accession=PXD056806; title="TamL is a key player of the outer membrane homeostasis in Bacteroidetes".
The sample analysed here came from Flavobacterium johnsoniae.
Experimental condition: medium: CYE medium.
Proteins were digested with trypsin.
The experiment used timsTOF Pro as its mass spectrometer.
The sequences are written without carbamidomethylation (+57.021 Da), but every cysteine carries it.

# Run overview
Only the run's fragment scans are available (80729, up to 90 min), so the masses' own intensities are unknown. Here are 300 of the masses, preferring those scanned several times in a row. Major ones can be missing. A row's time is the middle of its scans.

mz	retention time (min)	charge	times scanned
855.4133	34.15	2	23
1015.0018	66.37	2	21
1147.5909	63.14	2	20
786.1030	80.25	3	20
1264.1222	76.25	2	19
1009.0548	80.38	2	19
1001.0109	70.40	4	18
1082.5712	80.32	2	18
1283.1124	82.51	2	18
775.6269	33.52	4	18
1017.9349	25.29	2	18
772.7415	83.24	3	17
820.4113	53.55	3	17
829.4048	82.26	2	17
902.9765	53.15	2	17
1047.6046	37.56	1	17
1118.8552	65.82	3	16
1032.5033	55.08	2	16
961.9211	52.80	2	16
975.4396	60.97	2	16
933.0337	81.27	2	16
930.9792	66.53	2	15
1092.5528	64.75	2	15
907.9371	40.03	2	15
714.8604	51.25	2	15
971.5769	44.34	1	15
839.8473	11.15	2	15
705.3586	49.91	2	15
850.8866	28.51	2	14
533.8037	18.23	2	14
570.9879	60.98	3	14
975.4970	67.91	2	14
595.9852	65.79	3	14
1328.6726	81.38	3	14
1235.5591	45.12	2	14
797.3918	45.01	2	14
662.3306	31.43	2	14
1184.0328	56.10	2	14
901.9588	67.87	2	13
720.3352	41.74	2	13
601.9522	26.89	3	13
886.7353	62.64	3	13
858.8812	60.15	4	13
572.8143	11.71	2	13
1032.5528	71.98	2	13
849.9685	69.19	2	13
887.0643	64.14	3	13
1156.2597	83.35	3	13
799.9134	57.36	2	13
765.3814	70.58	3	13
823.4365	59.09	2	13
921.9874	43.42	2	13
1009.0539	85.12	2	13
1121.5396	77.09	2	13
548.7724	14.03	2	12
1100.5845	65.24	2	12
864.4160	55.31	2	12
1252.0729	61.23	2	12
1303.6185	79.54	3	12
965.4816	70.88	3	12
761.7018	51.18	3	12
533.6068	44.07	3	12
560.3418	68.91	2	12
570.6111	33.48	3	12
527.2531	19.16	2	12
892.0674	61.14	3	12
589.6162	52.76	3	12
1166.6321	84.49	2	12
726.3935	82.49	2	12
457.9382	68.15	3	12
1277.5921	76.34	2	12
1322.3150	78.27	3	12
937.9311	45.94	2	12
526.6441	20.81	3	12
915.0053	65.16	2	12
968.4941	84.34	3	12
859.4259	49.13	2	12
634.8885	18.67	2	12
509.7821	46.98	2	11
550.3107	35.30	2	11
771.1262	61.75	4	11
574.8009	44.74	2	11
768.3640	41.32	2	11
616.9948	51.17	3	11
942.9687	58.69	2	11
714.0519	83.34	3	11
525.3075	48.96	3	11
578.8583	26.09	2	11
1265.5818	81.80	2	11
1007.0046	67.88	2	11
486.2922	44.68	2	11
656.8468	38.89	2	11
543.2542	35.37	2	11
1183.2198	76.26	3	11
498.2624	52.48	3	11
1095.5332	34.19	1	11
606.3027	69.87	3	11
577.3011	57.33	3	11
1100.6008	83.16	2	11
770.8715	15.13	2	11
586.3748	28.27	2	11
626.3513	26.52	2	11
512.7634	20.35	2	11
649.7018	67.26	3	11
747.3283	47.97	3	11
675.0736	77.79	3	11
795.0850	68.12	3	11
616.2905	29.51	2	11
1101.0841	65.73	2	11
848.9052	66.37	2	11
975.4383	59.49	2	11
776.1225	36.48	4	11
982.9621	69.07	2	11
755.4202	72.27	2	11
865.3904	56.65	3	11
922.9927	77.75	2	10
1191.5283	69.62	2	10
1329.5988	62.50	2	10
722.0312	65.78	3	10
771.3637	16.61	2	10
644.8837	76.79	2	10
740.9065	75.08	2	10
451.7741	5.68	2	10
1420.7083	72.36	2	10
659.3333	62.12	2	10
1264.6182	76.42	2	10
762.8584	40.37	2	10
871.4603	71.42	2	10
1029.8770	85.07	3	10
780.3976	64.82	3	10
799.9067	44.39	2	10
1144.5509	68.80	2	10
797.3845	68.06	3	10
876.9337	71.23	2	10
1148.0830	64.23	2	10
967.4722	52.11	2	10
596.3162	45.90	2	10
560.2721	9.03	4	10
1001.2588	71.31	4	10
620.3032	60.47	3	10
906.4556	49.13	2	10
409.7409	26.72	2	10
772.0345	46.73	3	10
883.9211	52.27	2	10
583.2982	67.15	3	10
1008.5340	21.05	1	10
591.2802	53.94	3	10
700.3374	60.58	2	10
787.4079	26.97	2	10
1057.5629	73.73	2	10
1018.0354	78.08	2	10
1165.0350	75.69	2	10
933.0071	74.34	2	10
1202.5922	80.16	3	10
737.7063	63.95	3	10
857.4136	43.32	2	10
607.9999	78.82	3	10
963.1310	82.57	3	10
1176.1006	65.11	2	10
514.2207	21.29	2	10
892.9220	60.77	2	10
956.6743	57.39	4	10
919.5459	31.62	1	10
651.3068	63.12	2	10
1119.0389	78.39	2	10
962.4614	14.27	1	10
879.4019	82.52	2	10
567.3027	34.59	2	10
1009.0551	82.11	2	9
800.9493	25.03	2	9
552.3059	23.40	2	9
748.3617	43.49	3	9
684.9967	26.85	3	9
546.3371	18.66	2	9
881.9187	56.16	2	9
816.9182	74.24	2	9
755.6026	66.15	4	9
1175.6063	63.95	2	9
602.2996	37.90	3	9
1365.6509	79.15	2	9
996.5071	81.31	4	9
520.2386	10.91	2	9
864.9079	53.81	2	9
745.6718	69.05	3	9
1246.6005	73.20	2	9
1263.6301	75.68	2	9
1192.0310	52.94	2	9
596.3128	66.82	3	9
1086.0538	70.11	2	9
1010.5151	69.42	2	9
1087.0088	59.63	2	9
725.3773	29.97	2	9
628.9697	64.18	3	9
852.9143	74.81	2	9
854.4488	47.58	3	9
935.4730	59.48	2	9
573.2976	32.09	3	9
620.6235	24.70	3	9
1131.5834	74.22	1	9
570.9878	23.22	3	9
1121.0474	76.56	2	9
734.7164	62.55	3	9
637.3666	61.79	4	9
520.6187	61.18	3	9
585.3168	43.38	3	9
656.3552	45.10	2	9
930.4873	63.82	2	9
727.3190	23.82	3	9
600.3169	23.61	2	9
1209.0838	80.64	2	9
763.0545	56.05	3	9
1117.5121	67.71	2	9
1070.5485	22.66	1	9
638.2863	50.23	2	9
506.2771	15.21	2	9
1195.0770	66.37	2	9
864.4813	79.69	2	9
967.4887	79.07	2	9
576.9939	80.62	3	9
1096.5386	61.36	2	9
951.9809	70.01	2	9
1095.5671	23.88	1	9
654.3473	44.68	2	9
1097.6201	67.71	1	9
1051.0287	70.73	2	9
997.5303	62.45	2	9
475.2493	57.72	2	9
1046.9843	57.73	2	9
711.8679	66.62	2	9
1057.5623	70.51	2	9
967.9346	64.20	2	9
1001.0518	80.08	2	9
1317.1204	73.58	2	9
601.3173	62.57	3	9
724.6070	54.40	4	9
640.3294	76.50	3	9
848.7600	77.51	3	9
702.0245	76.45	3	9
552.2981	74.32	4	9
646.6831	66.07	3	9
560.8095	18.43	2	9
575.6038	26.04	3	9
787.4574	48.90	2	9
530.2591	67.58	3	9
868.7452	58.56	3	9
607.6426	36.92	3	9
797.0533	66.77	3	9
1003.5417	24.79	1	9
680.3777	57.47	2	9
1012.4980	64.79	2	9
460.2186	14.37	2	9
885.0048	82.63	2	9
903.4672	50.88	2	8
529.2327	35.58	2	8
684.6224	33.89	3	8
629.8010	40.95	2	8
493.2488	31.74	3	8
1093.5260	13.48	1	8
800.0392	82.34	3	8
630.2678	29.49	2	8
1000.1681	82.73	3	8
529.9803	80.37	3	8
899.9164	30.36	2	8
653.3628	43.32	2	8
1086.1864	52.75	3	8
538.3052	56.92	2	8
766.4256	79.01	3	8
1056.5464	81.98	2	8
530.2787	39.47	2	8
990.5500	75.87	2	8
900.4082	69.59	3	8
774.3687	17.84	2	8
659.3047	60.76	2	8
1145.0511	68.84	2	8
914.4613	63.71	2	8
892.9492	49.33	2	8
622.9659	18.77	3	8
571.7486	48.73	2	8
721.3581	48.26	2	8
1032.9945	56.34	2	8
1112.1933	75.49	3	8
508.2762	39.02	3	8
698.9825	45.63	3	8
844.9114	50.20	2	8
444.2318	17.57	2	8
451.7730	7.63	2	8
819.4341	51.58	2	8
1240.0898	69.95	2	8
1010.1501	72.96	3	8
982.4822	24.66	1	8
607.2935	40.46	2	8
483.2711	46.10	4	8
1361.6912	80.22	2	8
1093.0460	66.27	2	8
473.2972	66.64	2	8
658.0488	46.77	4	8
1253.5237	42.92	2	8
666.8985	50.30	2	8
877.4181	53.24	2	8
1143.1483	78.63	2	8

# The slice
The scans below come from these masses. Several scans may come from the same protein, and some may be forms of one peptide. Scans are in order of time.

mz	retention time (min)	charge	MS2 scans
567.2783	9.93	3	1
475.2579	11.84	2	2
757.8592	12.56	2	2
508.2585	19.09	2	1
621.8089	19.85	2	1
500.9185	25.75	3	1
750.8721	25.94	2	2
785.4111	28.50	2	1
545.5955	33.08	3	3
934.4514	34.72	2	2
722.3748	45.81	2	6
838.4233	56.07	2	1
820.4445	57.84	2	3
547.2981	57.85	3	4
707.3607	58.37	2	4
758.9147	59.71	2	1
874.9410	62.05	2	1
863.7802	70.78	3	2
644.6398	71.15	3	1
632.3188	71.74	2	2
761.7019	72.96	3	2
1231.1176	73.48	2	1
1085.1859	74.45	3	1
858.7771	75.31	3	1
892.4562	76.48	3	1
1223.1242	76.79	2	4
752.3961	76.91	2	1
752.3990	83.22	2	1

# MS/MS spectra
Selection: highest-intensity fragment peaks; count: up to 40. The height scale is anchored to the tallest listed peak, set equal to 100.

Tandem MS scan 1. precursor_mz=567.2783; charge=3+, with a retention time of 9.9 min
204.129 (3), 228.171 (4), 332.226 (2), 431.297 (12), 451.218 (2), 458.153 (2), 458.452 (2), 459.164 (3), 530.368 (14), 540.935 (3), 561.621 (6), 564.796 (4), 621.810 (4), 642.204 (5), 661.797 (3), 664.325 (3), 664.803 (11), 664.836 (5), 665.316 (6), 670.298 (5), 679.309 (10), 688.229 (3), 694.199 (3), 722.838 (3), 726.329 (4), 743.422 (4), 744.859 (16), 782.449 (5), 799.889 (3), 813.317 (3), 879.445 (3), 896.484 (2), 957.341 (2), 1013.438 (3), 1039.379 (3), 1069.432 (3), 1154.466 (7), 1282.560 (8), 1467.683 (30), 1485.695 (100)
Fragment matches: y3 332.226; y4 431.297; y5 530.368; y7 782.449; y8 896.484; y12^2 664.325; y14 1485.695; y15^2 799.889; y14-18 1467.683; int VK 228.171
First choice: TIGTSDDNNHDVVKGK [high]
Source protein: Hypothetical lipoprotein (Fjoh_0174, A5FNL0)

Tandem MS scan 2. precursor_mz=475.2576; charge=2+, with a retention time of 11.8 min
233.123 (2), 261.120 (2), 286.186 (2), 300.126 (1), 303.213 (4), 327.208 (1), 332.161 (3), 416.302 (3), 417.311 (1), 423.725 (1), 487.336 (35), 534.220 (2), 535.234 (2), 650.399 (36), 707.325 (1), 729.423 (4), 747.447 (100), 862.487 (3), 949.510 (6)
Fragment matches: y2 303.213; y3 416.302; y4 487.336; y5 650.399; y6 747.447; y7 862.487; b5 534.220; y2-17 286.186; parent 949.510; int PYA 332.161
First choice: SDPYAIKR [high]
Source protein: MORN repeat protein (Fjoh_0610, A5FMC4)

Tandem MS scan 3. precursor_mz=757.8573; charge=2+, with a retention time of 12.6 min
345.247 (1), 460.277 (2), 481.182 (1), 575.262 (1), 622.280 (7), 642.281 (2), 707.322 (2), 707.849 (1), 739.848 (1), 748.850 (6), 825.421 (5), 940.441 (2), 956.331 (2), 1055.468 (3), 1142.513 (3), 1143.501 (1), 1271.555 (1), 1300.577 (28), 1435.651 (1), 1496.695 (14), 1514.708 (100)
Compared with scan 1, this peptide measures about 185.11 Da lighter. Shifted by that mass, divided by the ion's charge: that scan's y5 to 345.247 (y3 here), y14 to 1300.577 (y12 here), y15^2 to 707.322 (y13^2 here).
Fragment matches: y3 345.247; y4 460.277; y7 825.421; y8 940.441; y9 1055.468; y10 1142.513; y11^2 622.280; y12 1300.577; y13^2 707.322; b6 575.262; y12-17^2 642.281; parent-18^2 748.850; parent 1514.708
First choice: TIGTSDDNNHDVVK [high]
Source protein: Hypothetical lipoprotein (Fjoh_0174, A5FNL0)

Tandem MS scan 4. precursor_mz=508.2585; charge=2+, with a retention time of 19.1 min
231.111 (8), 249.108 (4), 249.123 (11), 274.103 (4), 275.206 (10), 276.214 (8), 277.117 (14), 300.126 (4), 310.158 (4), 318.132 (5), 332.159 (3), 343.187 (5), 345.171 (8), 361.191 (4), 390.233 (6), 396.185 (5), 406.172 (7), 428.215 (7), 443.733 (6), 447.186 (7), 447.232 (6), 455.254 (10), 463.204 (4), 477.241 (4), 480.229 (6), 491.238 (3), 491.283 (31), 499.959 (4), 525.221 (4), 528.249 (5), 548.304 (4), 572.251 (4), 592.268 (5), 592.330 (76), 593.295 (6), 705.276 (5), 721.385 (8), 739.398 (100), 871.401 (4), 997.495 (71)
Fragment matches: y2 275.206; y3 390.233; y4 491.283; y5 592.330; y6 739.398; y7^2 443.733; b2 277.117; y6-18 721.385; y6-18^2 361.191; b3-18 406.172; a2 249.123; a3 396.185
First choice: EFFTTDKK [high]
Source protein: MORN repeat protein (Fjoh_0610, A5FMC4)

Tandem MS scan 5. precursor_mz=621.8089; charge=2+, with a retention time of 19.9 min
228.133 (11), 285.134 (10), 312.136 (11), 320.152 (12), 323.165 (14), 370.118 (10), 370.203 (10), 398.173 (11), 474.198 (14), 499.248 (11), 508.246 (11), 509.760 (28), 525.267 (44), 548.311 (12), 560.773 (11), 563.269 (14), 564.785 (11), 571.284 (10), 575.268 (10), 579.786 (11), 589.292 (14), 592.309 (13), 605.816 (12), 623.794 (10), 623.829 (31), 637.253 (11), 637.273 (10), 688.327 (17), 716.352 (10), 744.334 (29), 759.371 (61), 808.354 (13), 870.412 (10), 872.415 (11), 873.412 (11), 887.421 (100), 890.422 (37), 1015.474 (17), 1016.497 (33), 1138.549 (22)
Fragment matches: y4 525.267; y5 688.327; y6 759.371; y7 887.421; y8 1015.474; y8^2 508.246; y9^2 564.785; b2 228.133; y8-18^2 499.248
First choice: NIQQAYYNTK [high]
Source protein: OstA-like protein (SAMN05444388_105340, A0A1M7BB71)

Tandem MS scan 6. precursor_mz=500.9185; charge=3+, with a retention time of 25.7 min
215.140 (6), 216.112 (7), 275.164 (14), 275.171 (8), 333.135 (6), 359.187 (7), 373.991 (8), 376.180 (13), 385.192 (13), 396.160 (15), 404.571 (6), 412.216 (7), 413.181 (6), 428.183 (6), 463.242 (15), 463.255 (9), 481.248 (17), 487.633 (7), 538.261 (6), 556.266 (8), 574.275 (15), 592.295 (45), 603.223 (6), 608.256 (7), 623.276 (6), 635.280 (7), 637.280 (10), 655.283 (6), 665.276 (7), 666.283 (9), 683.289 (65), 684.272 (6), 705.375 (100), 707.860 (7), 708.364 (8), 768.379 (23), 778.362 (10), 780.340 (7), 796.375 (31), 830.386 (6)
Fragment matches: y2 275.171; y4 463.255; y5 592.295; y6 705.375; b6 683.289; b7 796.375; b5-18 608.256; b6-18 665.276; b7-18 778.362; a7 768.379; int HSNG 396.160
First choice: TWHSNGIIESTQK [fairly high]
Source protein: MORN repeat protein (Fjoh_0610, A5FMC4)

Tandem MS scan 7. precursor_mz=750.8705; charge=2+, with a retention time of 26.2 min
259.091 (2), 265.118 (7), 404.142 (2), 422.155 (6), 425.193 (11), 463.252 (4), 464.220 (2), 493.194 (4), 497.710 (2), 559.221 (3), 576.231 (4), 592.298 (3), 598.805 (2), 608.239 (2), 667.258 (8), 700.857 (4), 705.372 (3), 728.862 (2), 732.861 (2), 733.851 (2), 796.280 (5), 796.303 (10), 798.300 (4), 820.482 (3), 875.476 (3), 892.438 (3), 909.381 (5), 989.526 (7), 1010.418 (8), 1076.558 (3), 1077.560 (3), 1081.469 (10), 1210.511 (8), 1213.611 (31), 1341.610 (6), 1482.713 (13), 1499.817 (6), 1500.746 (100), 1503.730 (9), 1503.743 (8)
The same neutral mass as scan 6, at another charge and at about the same time. The peaks in common include that scan's y4, y5 and y6.
Fragment matches: y4 463.252; y5 592.298; y6 705.372; y8 875.476; y9 989.526; y10 1076.558; y11 1213.611; b3 425.193; y11-17^2 598.805; b8-17 892.438; parent 1500.746; y10 M+1 1077.560
First choice: TWHSNGIIESTQK [fairly high]
Source protein: MORN repeat protein (Fjoh_0610, A5FMC4)
Likely co-fragmented peptide: EYEATLEECCAK (2+, m/z 751.81): b3 422.155; b4 493.194; y5 667.258; y7 909.381; y9 1081.469; y10 1210.511

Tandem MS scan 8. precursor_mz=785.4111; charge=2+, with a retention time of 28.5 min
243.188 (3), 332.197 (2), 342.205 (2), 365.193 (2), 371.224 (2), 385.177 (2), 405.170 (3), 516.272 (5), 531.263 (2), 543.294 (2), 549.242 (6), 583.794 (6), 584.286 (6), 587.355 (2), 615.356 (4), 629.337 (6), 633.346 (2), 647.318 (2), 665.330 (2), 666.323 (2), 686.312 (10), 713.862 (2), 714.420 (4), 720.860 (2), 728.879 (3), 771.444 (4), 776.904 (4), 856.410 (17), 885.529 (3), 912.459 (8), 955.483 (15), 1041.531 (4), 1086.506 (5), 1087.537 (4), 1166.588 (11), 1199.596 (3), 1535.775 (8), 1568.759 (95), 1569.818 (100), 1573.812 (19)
Fragment matches: y4 549.242; y5 686.312; y7 856.410; y8 955.483; y9 1086.506; y10 1199.596; y12^2 728.879; b3 371.224; b5 615.356; b6 714.420; b7 771.444; parent-17^2 776.904; parent 1569.818
First choice: LKEIMVGIHNQCK [high]
Source protein: Glutamate dehydrogenase (SAMN05444388_109106, A0A1M5S3S6)

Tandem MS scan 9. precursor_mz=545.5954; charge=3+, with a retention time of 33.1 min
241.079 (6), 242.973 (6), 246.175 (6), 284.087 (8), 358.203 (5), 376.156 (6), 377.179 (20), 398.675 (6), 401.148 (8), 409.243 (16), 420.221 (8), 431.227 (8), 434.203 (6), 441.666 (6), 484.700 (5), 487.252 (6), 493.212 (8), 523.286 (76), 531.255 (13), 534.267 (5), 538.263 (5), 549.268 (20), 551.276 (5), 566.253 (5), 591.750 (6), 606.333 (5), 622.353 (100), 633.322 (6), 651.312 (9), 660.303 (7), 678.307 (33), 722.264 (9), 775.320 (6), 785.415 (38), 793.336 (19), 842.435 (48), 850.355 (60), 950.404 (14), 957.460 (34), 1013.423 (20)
Fragment matches: y3 409.243; y4 523.286; y5 622.353; y6 785.415; y7 842.435; y8 957.460; b4 420.221; b5 549.268; b6 678.307; b7 793.336; b8 850.355; b9 1013.423; b5-18 531.255; b6-18 660.303; b7-18 775.320; int YVN 377.179; int GYVN 434.203
First choice: KYGAEEDGYVNYVK [high]
Source protein: Glutamate dehydrogenase (SAMN05444388_109106, A0A1M5S3S6)

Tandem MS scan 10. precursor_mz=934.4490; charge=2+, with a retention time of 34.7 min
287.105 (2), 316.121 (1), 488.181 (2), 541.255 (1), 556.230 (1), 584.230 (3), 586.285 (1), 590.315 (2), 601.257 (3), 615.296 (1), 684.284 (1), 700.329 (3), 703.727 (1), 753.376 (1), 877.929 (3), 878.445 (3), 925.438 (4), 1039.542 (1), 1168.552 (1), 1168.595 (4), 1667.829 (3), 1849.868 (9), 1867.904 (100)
Fragment matches: y5 590.315; y6 753.376; y9 1039.542; y10 1168.595; b3 316.121; b5 488.181; b6 601.257; b7 700.329; b6-17 584.230; parent-18^2 925.438; parent 1867.904
First choice: NSNGDLVETGKYSQDLK [fairly high]
Source protein: MORN repeat protein (Fjoh_0610, A5FMC4)

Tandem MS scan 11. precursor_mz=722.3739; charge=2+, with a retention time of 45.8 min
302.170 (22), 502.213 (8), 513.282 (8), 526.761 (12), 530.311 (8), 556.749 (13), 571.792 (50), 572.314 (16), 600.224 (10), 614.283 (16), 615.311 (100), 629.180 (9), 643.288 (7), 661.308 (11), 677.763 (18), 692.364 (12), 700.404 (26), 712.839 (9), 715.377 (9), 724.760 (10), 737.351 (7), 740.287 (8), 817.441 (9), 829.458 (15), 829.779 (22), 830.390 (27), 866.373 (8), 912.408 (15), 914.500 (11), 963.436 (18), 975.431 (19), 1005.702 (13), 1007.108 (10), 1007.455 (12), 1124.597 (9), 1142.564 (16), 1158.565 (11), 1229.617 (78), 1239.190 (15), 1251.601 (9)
Fragment matches: y4 530.311; y6 700.404; y7 829.458; y10 1142.564; y10^2 571.792; y11 1229.617; y11^2 615.311; b3 302.170; y4-17 513.282; b12-18 1251.601
First choice: TISPDTEGINQLR [fairly high]
Source protein: PIN domain-containing protein (Fjoh_3658, A5FDQ3)

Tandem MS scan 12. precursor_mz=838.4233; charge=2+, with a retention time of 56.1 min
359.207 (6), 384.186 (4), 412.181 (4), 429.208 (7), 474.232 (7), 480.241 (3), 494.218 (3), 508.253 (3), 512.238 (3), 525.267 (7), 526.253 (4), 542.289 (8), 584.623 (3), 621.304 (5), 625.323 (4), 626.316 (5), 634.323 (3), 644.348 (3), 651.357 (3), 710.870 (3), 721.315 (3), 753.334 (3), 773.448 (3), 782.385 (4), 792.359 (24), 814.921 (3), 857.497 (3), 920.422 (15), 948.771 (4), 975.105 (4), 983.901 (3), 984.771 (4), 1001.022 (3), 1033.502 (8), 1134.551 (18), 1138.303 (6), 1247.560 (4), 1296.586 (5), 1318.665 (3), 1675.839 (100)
Fragment matches: y3 359.207; y4 474.232; y5 621.304; y7 792.359; y8 920.422; y9 1033.502; y10 1134.551; b5 429.208; b6 542.289; y9-18^2 508.253; b5-17 412.181; b6-17 525.267; b7-18 625.323; b7-17 626.316; parent 1675.839
First choice: LSGGNITLQGNFDPSR [high]
Source protein: Uroporphyrinogen decarboxylase (hemE, A5FLE7)

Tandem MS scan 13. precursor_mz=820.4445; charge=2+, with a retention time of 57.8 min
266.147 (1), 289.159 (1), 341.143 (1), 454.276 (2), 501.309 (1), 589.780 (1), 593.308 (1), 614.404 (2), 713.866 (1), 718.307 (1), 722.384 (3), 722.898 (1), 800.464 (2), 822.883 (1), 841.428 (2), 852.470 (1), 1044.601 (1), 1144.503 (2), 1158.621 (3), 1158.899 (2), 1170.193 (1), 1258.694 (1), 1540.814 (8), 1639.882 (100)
Fragment matches: y2 289.159; y4 501.309; y5 614.404; y7 800.464; y10 1158.621; y12^2 722.384; y13 1540.814; y12-17^2 713.866; parent 1639.882
First choice: VPWVDDKGEIIVNR [high]
Source protein: Glutamate dehydrogenase (SAMN05444388_109106, A0A1M5S3S6)

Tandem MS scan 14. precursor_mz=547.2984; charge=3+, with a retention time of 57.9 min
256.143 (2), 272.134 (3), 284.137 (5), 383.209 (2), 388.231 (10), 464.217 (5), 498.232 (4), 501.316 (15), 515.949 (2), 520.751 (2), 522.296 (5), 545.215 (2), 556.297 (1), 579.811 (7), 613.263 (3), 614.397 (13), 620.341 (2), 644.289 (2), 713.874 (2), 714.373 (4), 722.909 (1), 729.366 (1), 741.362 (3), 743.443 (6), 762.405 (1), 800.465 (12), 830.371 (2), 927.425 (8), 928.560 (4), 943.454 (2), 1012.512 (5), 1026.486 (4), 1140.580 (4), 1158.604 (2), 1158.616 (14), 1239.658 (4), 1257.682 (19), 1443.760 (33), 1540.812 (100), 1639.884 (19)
Same neutral mass as scan 13, at another charge and at about the same time. The peaks in common include scan 13's y4, y5, y7, y10 and y13.
Fragment matches: y3 388.231; y4 501.316; y5 614.397; y6 743.443; y7 800.465; y8 928.560; y9^2 522.296; y10 1158.616; y10^2 579.811; y11 1257.682; y12 1443.760; y13 1540.812; b3 383.209; b9 1026.486; y2-17 272.134; y11-18^2 620.341; y12-17^2 713.874; y13-17^2 762.405; parent 1639.884; int PWVD 498.232; int PWVDD 613.263; int PWVDDK 741.362
First choice: VPWVDDKGEIIVNR [high]
Source protein: Glutamate dehydrogenase (SAMN05444388_109106, A0A1M5S3S6)

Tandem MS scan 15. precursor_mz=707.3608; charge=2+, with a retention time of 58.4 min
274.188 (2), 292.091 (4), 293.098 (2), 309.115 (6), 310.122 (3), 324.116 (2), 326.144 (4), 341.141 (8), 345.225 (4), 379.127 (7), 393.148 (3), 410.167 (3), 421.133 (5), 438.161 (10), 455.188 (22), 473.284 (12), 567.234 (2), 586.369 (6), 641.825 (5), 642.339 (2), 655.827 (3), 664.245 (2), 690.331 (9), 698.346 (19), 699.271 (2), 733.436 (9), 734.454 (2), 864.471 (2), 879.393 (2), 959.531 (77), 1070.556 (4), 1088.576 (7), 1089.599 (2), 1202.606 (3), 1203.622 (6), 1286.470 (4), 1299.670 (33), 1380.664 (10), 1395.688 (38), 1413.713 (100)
Fragment matches: y2 274.188; y3 345.225; y4 473.284; y5 586.369; y6 733.436; y8 959.531; y9 1088.576; y11 1299.670; b3 326.144; b4 455.188; y9-18 1070.556; y11-17^2 641.825; b4-17 438.161; parent 1413.713
First choice: NPNEPEFLQAVR [high]
Source protein: Glutamate dehydrogenase (SAMN05444388_109106, A0A1M5S3S6)

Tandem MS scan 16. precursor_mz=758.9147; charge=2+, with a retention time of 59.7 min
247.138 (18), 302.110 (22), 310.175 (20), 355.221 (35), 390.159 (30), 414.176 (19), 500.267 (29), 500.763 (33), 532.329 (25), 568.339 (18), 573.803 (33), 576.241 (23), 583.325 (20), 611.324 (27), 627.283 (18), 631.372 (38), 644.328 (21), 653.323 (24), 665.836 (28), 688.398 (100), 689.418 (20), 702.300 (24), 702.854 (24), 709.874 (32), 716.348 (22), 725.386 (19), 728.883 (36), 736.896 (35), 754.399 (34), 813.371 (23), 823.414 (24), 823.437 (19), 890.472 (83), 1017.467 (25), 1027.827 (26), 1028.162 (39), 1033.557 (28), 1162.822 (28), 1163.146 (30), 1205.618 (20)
Fragment matches: y5 631.372; y6 688.398; y8 890.472; y10^2 573.803; y9-18^2 500.763; y12-17^2 644.328
First choice: VLGTQQMAGTELLR [fairly high]
Source protein: HlyD family secretion protein (SAMN05444388_101241, A0A1M6RF54)

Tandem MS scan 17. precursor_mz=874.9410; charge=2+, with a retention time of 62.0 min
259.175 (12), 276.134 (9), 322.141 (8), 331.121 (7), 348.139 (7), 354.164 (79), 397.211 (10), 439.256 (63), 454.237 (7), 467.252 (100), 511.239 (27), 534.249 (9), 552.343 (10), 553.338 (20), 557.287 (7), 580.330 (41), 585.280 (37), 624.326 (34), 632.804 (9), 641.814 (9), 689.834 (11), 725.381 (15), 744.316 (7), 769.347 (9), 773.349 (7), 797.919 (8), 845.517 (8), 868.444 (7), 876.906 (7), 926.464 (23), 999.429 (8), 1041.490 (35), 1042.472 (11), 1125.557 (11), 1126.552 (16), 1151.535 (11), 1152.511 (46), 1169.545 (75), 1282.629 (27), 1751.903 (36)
Fragment matches: y3 397.211; y5 624.326; y6 725.381; y8 926.464; y9 1041.490; y10 1169.545; y10^2 585.280; y11 1282.629; y11^2 641.814; b3 354.164; b4 467.252; b5 580.330; b10 1125.557; y10-18 1151.535; y10-17 1152.511; y11-18^2 632.804; y12-17^2 689.834; a4 439.256; a5 552.343
First choice: E[-18.0106]LEIIQDSNTLNSYK [low]; ELE[-18.0106]IIQDSNTLNSYK [low]
The peaks do not settle the modification site.
Source protein: MORN repeat protein (Fjoh_0610, A5FMC4)

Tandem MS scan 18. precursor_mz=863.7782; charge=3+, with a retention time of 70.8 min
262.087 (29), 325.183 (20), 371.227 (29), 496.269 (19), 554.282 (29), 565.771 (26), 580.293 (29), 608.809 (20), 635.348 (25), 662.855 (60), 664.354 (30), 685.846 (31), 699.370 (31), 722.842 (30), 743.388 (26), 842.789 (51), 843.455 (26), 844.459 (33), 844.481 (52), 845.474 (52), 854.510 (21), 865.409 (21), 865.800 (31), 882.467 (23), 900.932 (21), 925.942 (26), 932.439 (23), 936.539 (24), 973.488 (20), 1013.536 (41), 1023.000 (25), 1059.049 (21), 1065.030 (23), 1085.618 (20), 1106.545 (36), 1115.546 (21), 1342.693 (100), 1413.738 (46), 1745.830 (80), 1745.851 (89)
Fragment matches: y8 844.481; y9^2 496.269; b9 1013.536; b12 1342.693; b13 1413.738; b16 1745.851; y9-18 973.488; y11-17^2 580.293; b12-18^2 662.855
First choice: KLIDNGVLCVTEAANM[+15.9949]PSTLDAIK [low]
Source protein: Glutamate dehydrogenase (SAMN05444388_109106, A0A1M5S3S6), if the peptide is right

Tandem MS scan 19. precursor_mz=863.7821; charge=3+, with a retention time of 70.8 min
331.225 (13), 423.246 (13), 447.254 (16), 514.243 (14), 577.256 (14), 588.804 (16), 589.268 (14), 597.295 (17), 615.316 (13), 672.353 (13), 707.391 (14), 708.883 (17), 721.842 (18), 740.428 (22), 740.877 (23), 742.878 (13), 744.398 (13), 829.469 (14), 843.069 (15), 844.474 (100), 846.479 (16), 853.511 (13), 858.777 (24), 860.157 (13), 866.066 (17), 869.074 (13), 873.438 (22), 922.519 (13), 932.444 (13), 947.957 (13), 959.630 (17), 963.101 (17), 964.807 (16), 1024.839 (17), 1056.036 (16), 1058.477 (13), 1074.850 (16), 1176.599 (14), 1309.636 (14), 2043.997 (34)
Fragment matches: y8 844.474; y11 1176.599; y11^2 588.804; b7 740.428; b8 853.511; b14^2 742.878; b16^2 873.438; y12-18^2 615.316
First choice: KLIDNGVLCVTEAANM[+15.9949]PSTLDAIK [low]
Source protein: Glutamate dehydrogenase (SAMN05444388_109106, A0A1M5S3S6), if the peptide is right

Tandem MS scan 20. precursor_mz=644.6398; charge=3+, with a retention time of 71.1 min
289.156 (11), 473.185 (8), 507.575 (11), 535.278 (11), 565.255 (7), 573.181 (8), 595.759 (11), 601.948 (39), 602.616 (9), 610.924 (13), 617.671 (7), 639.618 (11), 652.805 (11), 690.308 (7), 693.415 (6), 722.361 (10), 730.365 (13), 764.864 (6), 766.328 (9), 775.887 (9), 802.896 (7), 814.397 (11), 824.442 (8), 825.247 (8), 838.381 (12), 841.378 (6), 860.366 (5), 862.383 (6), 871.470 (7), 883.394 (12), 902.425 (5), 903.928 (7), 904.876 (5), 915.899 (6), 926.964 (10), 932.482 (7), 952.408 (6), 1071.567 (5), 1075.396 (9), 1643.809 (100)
Fragment matches: y11^2 730.365; y13 1643.809; y14^2 902.425; y14^3 601.948; b5 473.185; y12-18^2 764.864; b10-18 1075.396; int PSYDLN 690.308
First choice: GACPSYDLNDFELFRK [low]
Source protein: PfkB domain protein (Fjoh_4043, A5FCM4), if the peptide is right

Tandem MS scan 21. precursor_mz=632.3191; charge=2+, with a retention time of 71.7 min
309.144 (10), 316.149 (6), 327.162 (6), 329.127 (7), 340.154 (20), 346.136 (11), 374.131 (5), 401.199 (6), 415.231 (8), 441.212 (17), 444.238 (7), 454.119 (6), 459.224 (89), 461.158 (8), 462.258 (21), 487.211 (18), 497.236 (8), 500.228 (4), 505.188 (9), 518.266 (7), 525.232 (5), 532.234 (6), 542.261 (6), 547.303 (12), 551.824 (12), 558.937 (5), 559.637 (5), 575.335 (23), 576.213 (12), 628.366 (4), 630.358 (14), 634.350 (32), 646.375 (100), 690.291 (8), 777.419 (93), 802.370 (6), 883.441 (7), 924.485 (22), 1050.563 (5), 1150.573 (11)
Fragment matches: y4 462.258; y5 575.335; y6 646.375; y7 777.419; y8 924.485; b3 340.154; b4 487.211; b7 802.370; y4-18 444.238; y6-18 628.366; y9-18^2 518.266; b8-18 883.441; a4 459.224; int VES 316.149; int N[-17.0265]EF 374.131
First choice: IN[-17.0265]EFMALVESK [medium]
Source protein: Glutamate dehydrogenase (SAMN05444388_109106, A0A1M5S3S6), if the peptide is right

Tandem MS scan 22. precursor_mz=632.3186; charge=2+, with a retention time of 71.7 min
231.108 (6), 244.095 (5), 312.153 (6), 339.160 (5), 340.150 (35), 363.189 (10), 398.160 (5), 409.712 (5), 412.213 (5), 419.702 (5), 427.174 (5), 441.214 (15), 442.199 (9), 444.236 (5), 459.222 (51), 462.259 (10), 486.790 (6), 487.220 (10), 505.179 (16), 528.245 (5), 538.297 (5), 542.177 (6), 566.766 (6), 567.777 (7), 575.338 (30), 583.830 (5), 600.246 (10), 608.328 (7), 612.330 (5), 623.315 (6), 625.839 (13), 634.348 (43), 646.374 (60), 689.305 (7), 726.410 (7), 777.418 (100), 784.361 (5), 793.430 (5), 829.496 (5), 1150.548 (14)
Fragment matches: y3 363.189; y4 462.259; y5 575.338; y6 646.374; y7 777.418; y10 1150.548; b3 340.150; b4 487.220; b6 689.305; y10-18^2 566.766; b5-18 600.246; b7-18 784.361; a3 312.153; a4 459.222; parent-18^2 623.315; int N[-17.0265]EFM 505.179
First choice: IN[-17.0265]EFMALVESK [medium]
Source protein: Glutamate dehydrogenase (SAMN05444388_109106, A0A1M5S3S6), if the peptide is right

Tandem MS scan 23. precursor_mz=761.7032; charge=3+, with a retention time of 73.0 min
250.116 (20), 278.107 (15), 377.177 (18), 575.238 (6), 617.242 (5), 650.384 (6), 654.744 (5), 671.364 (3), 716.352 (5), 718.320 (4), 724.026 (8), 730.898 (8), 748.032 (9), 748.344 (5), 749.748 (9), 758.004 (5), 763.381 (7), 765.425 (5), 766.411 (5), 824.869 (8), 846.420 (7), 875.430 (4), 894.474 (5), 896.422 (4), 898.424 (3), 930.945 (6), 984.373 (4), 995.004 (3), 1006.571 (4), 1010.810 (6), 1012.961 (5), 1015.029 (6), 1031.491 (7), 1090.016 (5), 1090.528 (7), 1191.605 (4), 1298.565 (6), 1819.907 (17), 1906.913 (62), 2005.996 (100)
Fragment matches: y5 650.384; y6 765.425; y8 1006.571; y12^2 730.898; y15 1819.907; y16 1906.913; y17 2005.996; b3 377.177; b5-18 575.238; a2 250.116
First choice: NYVSEDDAVHFIQDKFDIK [fairly high]
Source protein: PfkB domain protein (Fjoh_4043, A5FCM4)

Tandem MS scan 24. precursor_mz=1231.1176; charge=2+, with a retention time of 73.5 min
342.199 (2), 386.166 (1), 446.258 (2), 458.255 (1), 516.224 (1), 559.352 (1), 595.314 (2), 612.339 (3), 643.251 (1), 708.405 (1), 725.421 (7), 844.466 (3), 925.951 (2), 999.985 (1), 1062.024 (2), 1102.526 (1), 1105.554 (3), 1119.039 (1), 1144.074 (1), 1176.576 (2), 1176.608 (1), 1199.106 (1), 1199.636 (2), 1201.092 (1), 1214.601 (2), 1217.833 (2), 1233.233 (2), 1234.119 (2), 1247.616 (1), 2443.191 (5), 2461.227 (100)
Fragment matches: y4 446.258; y5 559.352; y8 844.466; y10 1105.554; y11 1176.608; y12 1247.616; b3 342.199; b6 612.339; b7 725.421; b11 1214.601; b6-17 595.314; b7-17 708.405; parent 2461.227
First choice: LIDNGVLCVTEAANM[+15.9949]PSTLDAIK [fairly high]
Source protein: Glutamate dehydrogenase (SAMN05444388_109106, A0A1M5S3S6)

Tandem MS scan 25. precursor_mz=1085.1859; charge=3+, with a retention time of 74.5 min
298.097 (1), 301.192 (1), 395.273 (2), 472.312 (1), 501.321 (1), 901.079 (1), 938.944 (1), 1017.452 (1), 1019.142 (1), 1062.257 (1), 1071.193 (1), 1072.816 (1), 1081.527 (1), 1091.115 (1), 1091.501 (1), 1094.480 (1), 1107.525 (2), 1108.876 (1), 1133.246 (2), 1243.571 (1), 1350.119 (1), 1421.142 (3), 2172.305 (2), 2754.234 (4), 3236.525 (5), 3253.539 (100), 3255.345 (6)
Fragment matches: y24 2754.234; y25^2 1421.142; y27^3 1019.142; b4-18 395.273; parent 3253.539
First choice: VVTLSGPDGYIYDEEGISGEKIDHMLEMR [low]
Source protein: Glutamate dehydrogenase (SAMN05444388_109106, A0A1M5S3S6), if the peptide is right

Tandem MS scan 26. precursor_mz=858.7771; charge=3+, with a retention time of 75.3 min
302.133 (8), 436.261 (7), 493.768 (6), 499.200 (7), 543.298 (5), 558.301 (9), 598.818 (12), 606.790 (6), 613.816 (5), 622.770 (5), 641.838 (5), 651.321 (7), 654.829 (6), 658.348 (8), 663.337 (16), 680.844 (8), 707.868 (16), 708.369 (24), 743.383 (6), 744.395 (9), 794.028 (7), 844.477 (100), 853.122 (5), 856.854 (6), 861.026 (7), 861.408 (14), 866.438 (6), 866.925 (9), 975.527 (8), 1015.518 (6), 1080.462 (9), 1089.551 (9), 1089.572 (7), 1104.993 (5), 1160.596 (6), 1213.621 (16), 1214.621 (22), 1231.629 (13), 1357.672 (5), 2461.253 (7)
Fragment matches: y8 844.477; y9 975.527; y10 1089.551; y11 1160.596; y12 1231.629; y13^2 680.844; b11 1214.621; b13^2 707.868; b14^2 743.383; y12-18 1213.621; b11-18^2 598.818; b12-18^2 663.337; int TEA 302.133; b13^2 M+1 708.369
First choice: KLIDN[+0.9840]GVLCVTEAANMPSTLDAIK [low]
Source protein: Glutamate dehydrogenase (SAMN05444388_109106, A0A1M5S3S6), if the peptide is right

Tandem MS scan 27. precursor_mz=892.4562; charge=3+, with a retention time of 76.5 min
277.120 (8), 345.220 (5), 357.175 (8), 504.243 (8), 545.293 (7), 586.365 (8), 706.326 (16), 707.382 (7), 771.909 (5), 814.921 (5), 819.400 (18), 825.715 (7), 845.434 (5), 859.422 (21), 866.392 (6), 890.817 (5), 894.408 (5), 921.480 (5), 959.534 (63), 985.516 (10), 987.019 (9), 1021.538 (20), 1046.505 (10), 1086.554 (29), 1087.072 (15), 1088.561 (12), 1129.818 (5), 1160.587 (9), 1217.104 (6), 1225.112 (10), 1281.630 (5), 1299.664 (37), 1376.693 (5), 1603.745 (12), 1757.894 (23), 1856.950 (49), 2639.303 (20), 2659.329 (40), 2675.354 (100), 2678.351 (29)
Compared with scan 15, the neutral mass is about 1261.64 Da heavier. The peaks in common include scan 15's y3, y5, y8, y9 and y11.
Fragment matches: y3 345.220; y5 586.365; y8 959.534; y9 1088.561; y11 1299.664; y14^2 814.921; y15 1757.894; y16 1856.950; y17^2 985.516; y19^2 1086.554; y22^2 1281.630; b3 357.175; b4 504.243; b6 706.326; b7 819.400; b12 1376.693; parent 2675.354
First choice: INEFMALVESKNPNEPEFLQAVR [high]
Source protein: Glutamate dehydrogenase (SAMN05444388_109106, A0A1M5S3S6)

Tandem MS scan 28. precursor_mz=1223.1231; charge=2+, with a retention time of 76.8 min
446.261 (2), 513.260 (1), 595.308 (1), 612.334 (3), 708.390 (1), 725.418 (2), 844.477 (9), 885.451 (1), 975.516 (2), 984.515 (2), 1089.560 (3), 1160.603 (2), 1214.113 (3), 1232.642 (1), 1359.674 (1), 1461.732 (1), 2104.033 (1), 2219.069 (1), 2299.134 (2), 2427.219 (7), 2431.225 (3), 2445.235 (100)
Compared with scan 24, this peptide measures about 15.99 Da lighter. Shared peaks include that scan's b6, b7, y4 and y8. Shifted by that mass: that scan's y10 to 1089.560, y11 to 1160.603.
Fragment matches: y4 446.261; y8 844.477; y9 975.516; y10 1089.560; y11 1160.603; y14 1461.732; y20 2104.033; y21 2219.069; b5 513.260; b6 612.334; b7 725.418; b8 885.451; b9 984.515; b22 2299.134; b6-17 595.308; b7-17 708.390; parent-18^2 1214.113; parent 2445.235
First choice: LIDNGVLCVTEAANMPSTLDAIK [high]
Source protein: Glutamate dehydrogenase (SAMN05444388_109106, A0A1M5S3S6)

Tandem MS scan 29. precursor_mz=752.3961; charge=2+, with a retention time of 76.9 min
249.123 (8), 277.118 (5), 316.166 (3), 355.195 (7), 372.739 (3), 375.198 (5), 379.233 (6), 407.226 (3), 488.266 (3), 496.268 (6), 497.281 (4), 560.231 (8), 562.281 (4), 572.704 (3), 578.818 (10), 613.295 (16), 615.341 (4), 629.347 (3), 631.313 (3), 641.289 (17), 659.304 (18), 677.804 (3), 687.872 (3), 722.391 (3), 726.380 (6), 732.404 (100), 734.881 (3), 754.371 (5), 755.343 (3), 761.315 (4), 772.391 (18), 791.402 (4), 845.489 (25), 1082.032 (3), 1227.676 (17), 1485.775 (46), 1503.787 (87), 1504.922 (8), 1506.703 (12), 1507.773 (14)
Fragment matches: y3 375.198; y6 732.404; y7 845.489; y10^2 578.818; y11 1227.676; y12^2 687.872; b2 277.118; b5 560.231; b6 659.304; b7 772.391; b6-18 641.289; b7-18 754.371; a2 249.123; parent 1503.787
First choice: EFAET[-18.0106]VIPFIAER [low]; EFAE[-18.0106]TVIPFIAER [very low]
The peaks do not settle the modification site.
Source protein: Glutamate dehydrogenase (SAMN05444388_109106, A0A1M5S3S6)

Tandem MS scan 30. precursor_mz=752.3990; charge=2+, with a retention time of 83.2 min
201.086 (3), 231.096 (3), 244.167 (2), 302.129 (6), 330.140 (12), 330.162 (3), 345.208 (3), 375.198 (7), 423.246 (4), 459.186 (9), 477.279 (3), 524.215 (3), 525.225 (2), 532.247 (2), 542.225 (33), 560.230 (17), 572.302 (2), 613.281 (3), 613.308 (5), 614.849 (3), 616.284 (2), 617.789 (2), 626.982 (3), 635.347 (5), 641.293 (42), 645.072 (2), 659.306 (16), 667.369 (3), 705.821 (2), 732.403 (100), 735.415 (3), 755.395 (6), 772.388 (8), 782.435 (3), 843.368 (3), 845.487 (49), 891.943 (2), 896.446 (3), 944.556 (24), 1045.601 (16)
Fragment matches: y3 375.198; y5 635.347; y6 732.403; y7 845.487; y7^2 423.246; y8 944.556; y9 1045.601; b3 330.140; b4 459.186; b5 560.230; b6 659.306; b7 772.388; b5-18 542.225; b6-18 641.293; int AE 201.086; int ET 231.096
First choice: [-18.0106]-EFAETVIPFIAER [medium]
Source protein: Glutamate dehydrogenase (SAMN05444388_109106, A0A1M5S3S6), if the peptide is right

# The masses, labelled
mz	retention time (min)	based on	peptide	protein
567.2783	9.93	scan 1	TIGTSDDNNHDVVKGK	Hypothetical lipoprotein (A5FNL0)
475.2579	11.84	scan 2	SDPYAIKR	MORN repeat protein (A5FMC4)
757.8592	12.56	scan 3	TIGTSDDNNHDVVK	Hypothetical lipoprotein (A5FNL0)
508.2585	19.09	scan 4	EFFTTDKK	MORN repeat protein (A5FMC4)
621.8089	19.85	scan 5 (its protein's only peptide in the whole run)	NIQQAYYNTK	OstA-like protein (A0A1M7BB71) (rests on one peptide)
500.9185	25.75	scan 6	TWHSNGIIESTQK	MORN repeat protein (A5FMC4)
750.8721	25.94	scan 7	TWHSNGIIESTQK	MORN repeat protein (A5FMC4)
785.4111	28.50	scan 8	LKEIMVGIHNQCK	Glutamate dehydrogenase (A0A1M5S3S6)
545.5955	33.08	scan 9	KYGAEEDGYVNYVK	Glutamate dehydrogenase (A0A1M5S3S6)
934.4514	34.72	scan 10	NSNGDLVETGKYSQDLK	MORN repeat protein (A5FMC4)
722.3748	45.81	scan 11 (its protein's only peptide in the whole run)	TISPDTEGINQLR	PIN domain-containing protein (A5FDQ3) (rests on one peptide)
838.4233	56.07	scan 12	LSGGNITLQGNFDPSR	hemE
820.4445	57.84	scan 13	VPWVDDKGEIIVNR	Glutamate dehydrogenase (A0A1M5S3S6)
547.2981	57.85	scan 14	VPWVDDKGEIIVNR	Glutamate dehydrogenase (A0A1M5S3S6)
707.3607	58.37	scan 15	NPNEPEFLQAVR	Glutamate dehydrogenase (A0A1M5S3S6)
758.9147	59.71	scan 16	VLGTQQMAGTELLR	HlyD family secretion protein (A0A1M6RF54)
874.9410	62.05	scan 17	E[-18.0106]LEIIQDSNTLNSYK (site uncertain)	MORN repeat protein (A5FMC4)
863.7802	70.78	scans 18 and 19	KLIDNGVLCVTEAANM[+15.9949]PSTLDAIK (uncertain)	Glutamate dehydrogenase (A0A1M5S3S6), if the peptide is right
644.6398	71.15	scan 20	GACPSYDLNDFELFRK (uncertain)	PfkB domain protein (A5FCM4), if the peptide is right
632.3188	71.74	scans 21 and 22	IN[-17.0265]EFMALVESK (uncertain)	Glutamate dehydrogenase (A0A1M5S3S6), if the peptide is right
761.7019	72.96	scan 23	NYVSEDDAVHFIQDKFDIK	PfkB domain protein (A5FCM4)
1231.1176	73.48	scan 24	LIDNGVLCVTEAANM[+15.9949]PSTLDAIK	Glutamate dehydrogenase (A0A1M5S3S6)
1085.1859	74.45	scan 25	VVTLSGPDGYIYDEEGISGEKIDHMLEMR (uncertain)	Glutamate dehydrogenase (A0A1M5S3S6), if the peptide is right
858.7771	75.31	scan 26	KLIDN[+0.9840]GVLCVTEAANMPSTLDAIK (uncertain)	Glutamate dehydrogenase (A0A1M5S3S6), if the peptide is right
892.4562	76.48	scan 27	INEFMALVESKNPNEPEFLQAVR	Glutamate dehydrogenase (A0A1M5S3S6)
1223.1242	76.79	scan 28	LIDNGVLCVTEAANMPSTLDAIK	Glutamate dehydrogenase (A0A1M5S3S6)
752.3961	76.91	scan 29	EFAET[-18.0106]VIPFIAER (site uncertain)	Glutamate dehydrogenase (A0A1M5S3S6)
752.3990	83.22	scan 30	[-18.0106]-EFAETVIPFIAER (uncertain)	Glutamate dehydrogenase (A0A1M5S3S6), if the peptide is right

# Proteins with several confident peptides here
- Scans 1 and 3: 2 peptides of Hypothetical lipoprotein (Fjoh_0174, A5FNL0). These scans cover residues 162-177 of its 250 residues.
- Scans 2, 4, 6, 7, 10 and 17: 5 peptides of MORN repeat protein (Fjoh_0610, A5FMC4). These scans cover residues 22-29, 38-45, 104-116, 130-146 and 197-211 of its 262 residues.
- Scans 8, 9, 13, 14, 15, 24, 27, 28 and 29: 7 peptides of Glutamate dehydrogenase (SAMN05444388_109106, A0A1M5S3S6). These scans cover residues 5-40, 63-76, 334-356 and 401-427 of its 447 residues. Scans 18, 19, 21, 22, 25, 26 and 30 may belong here too.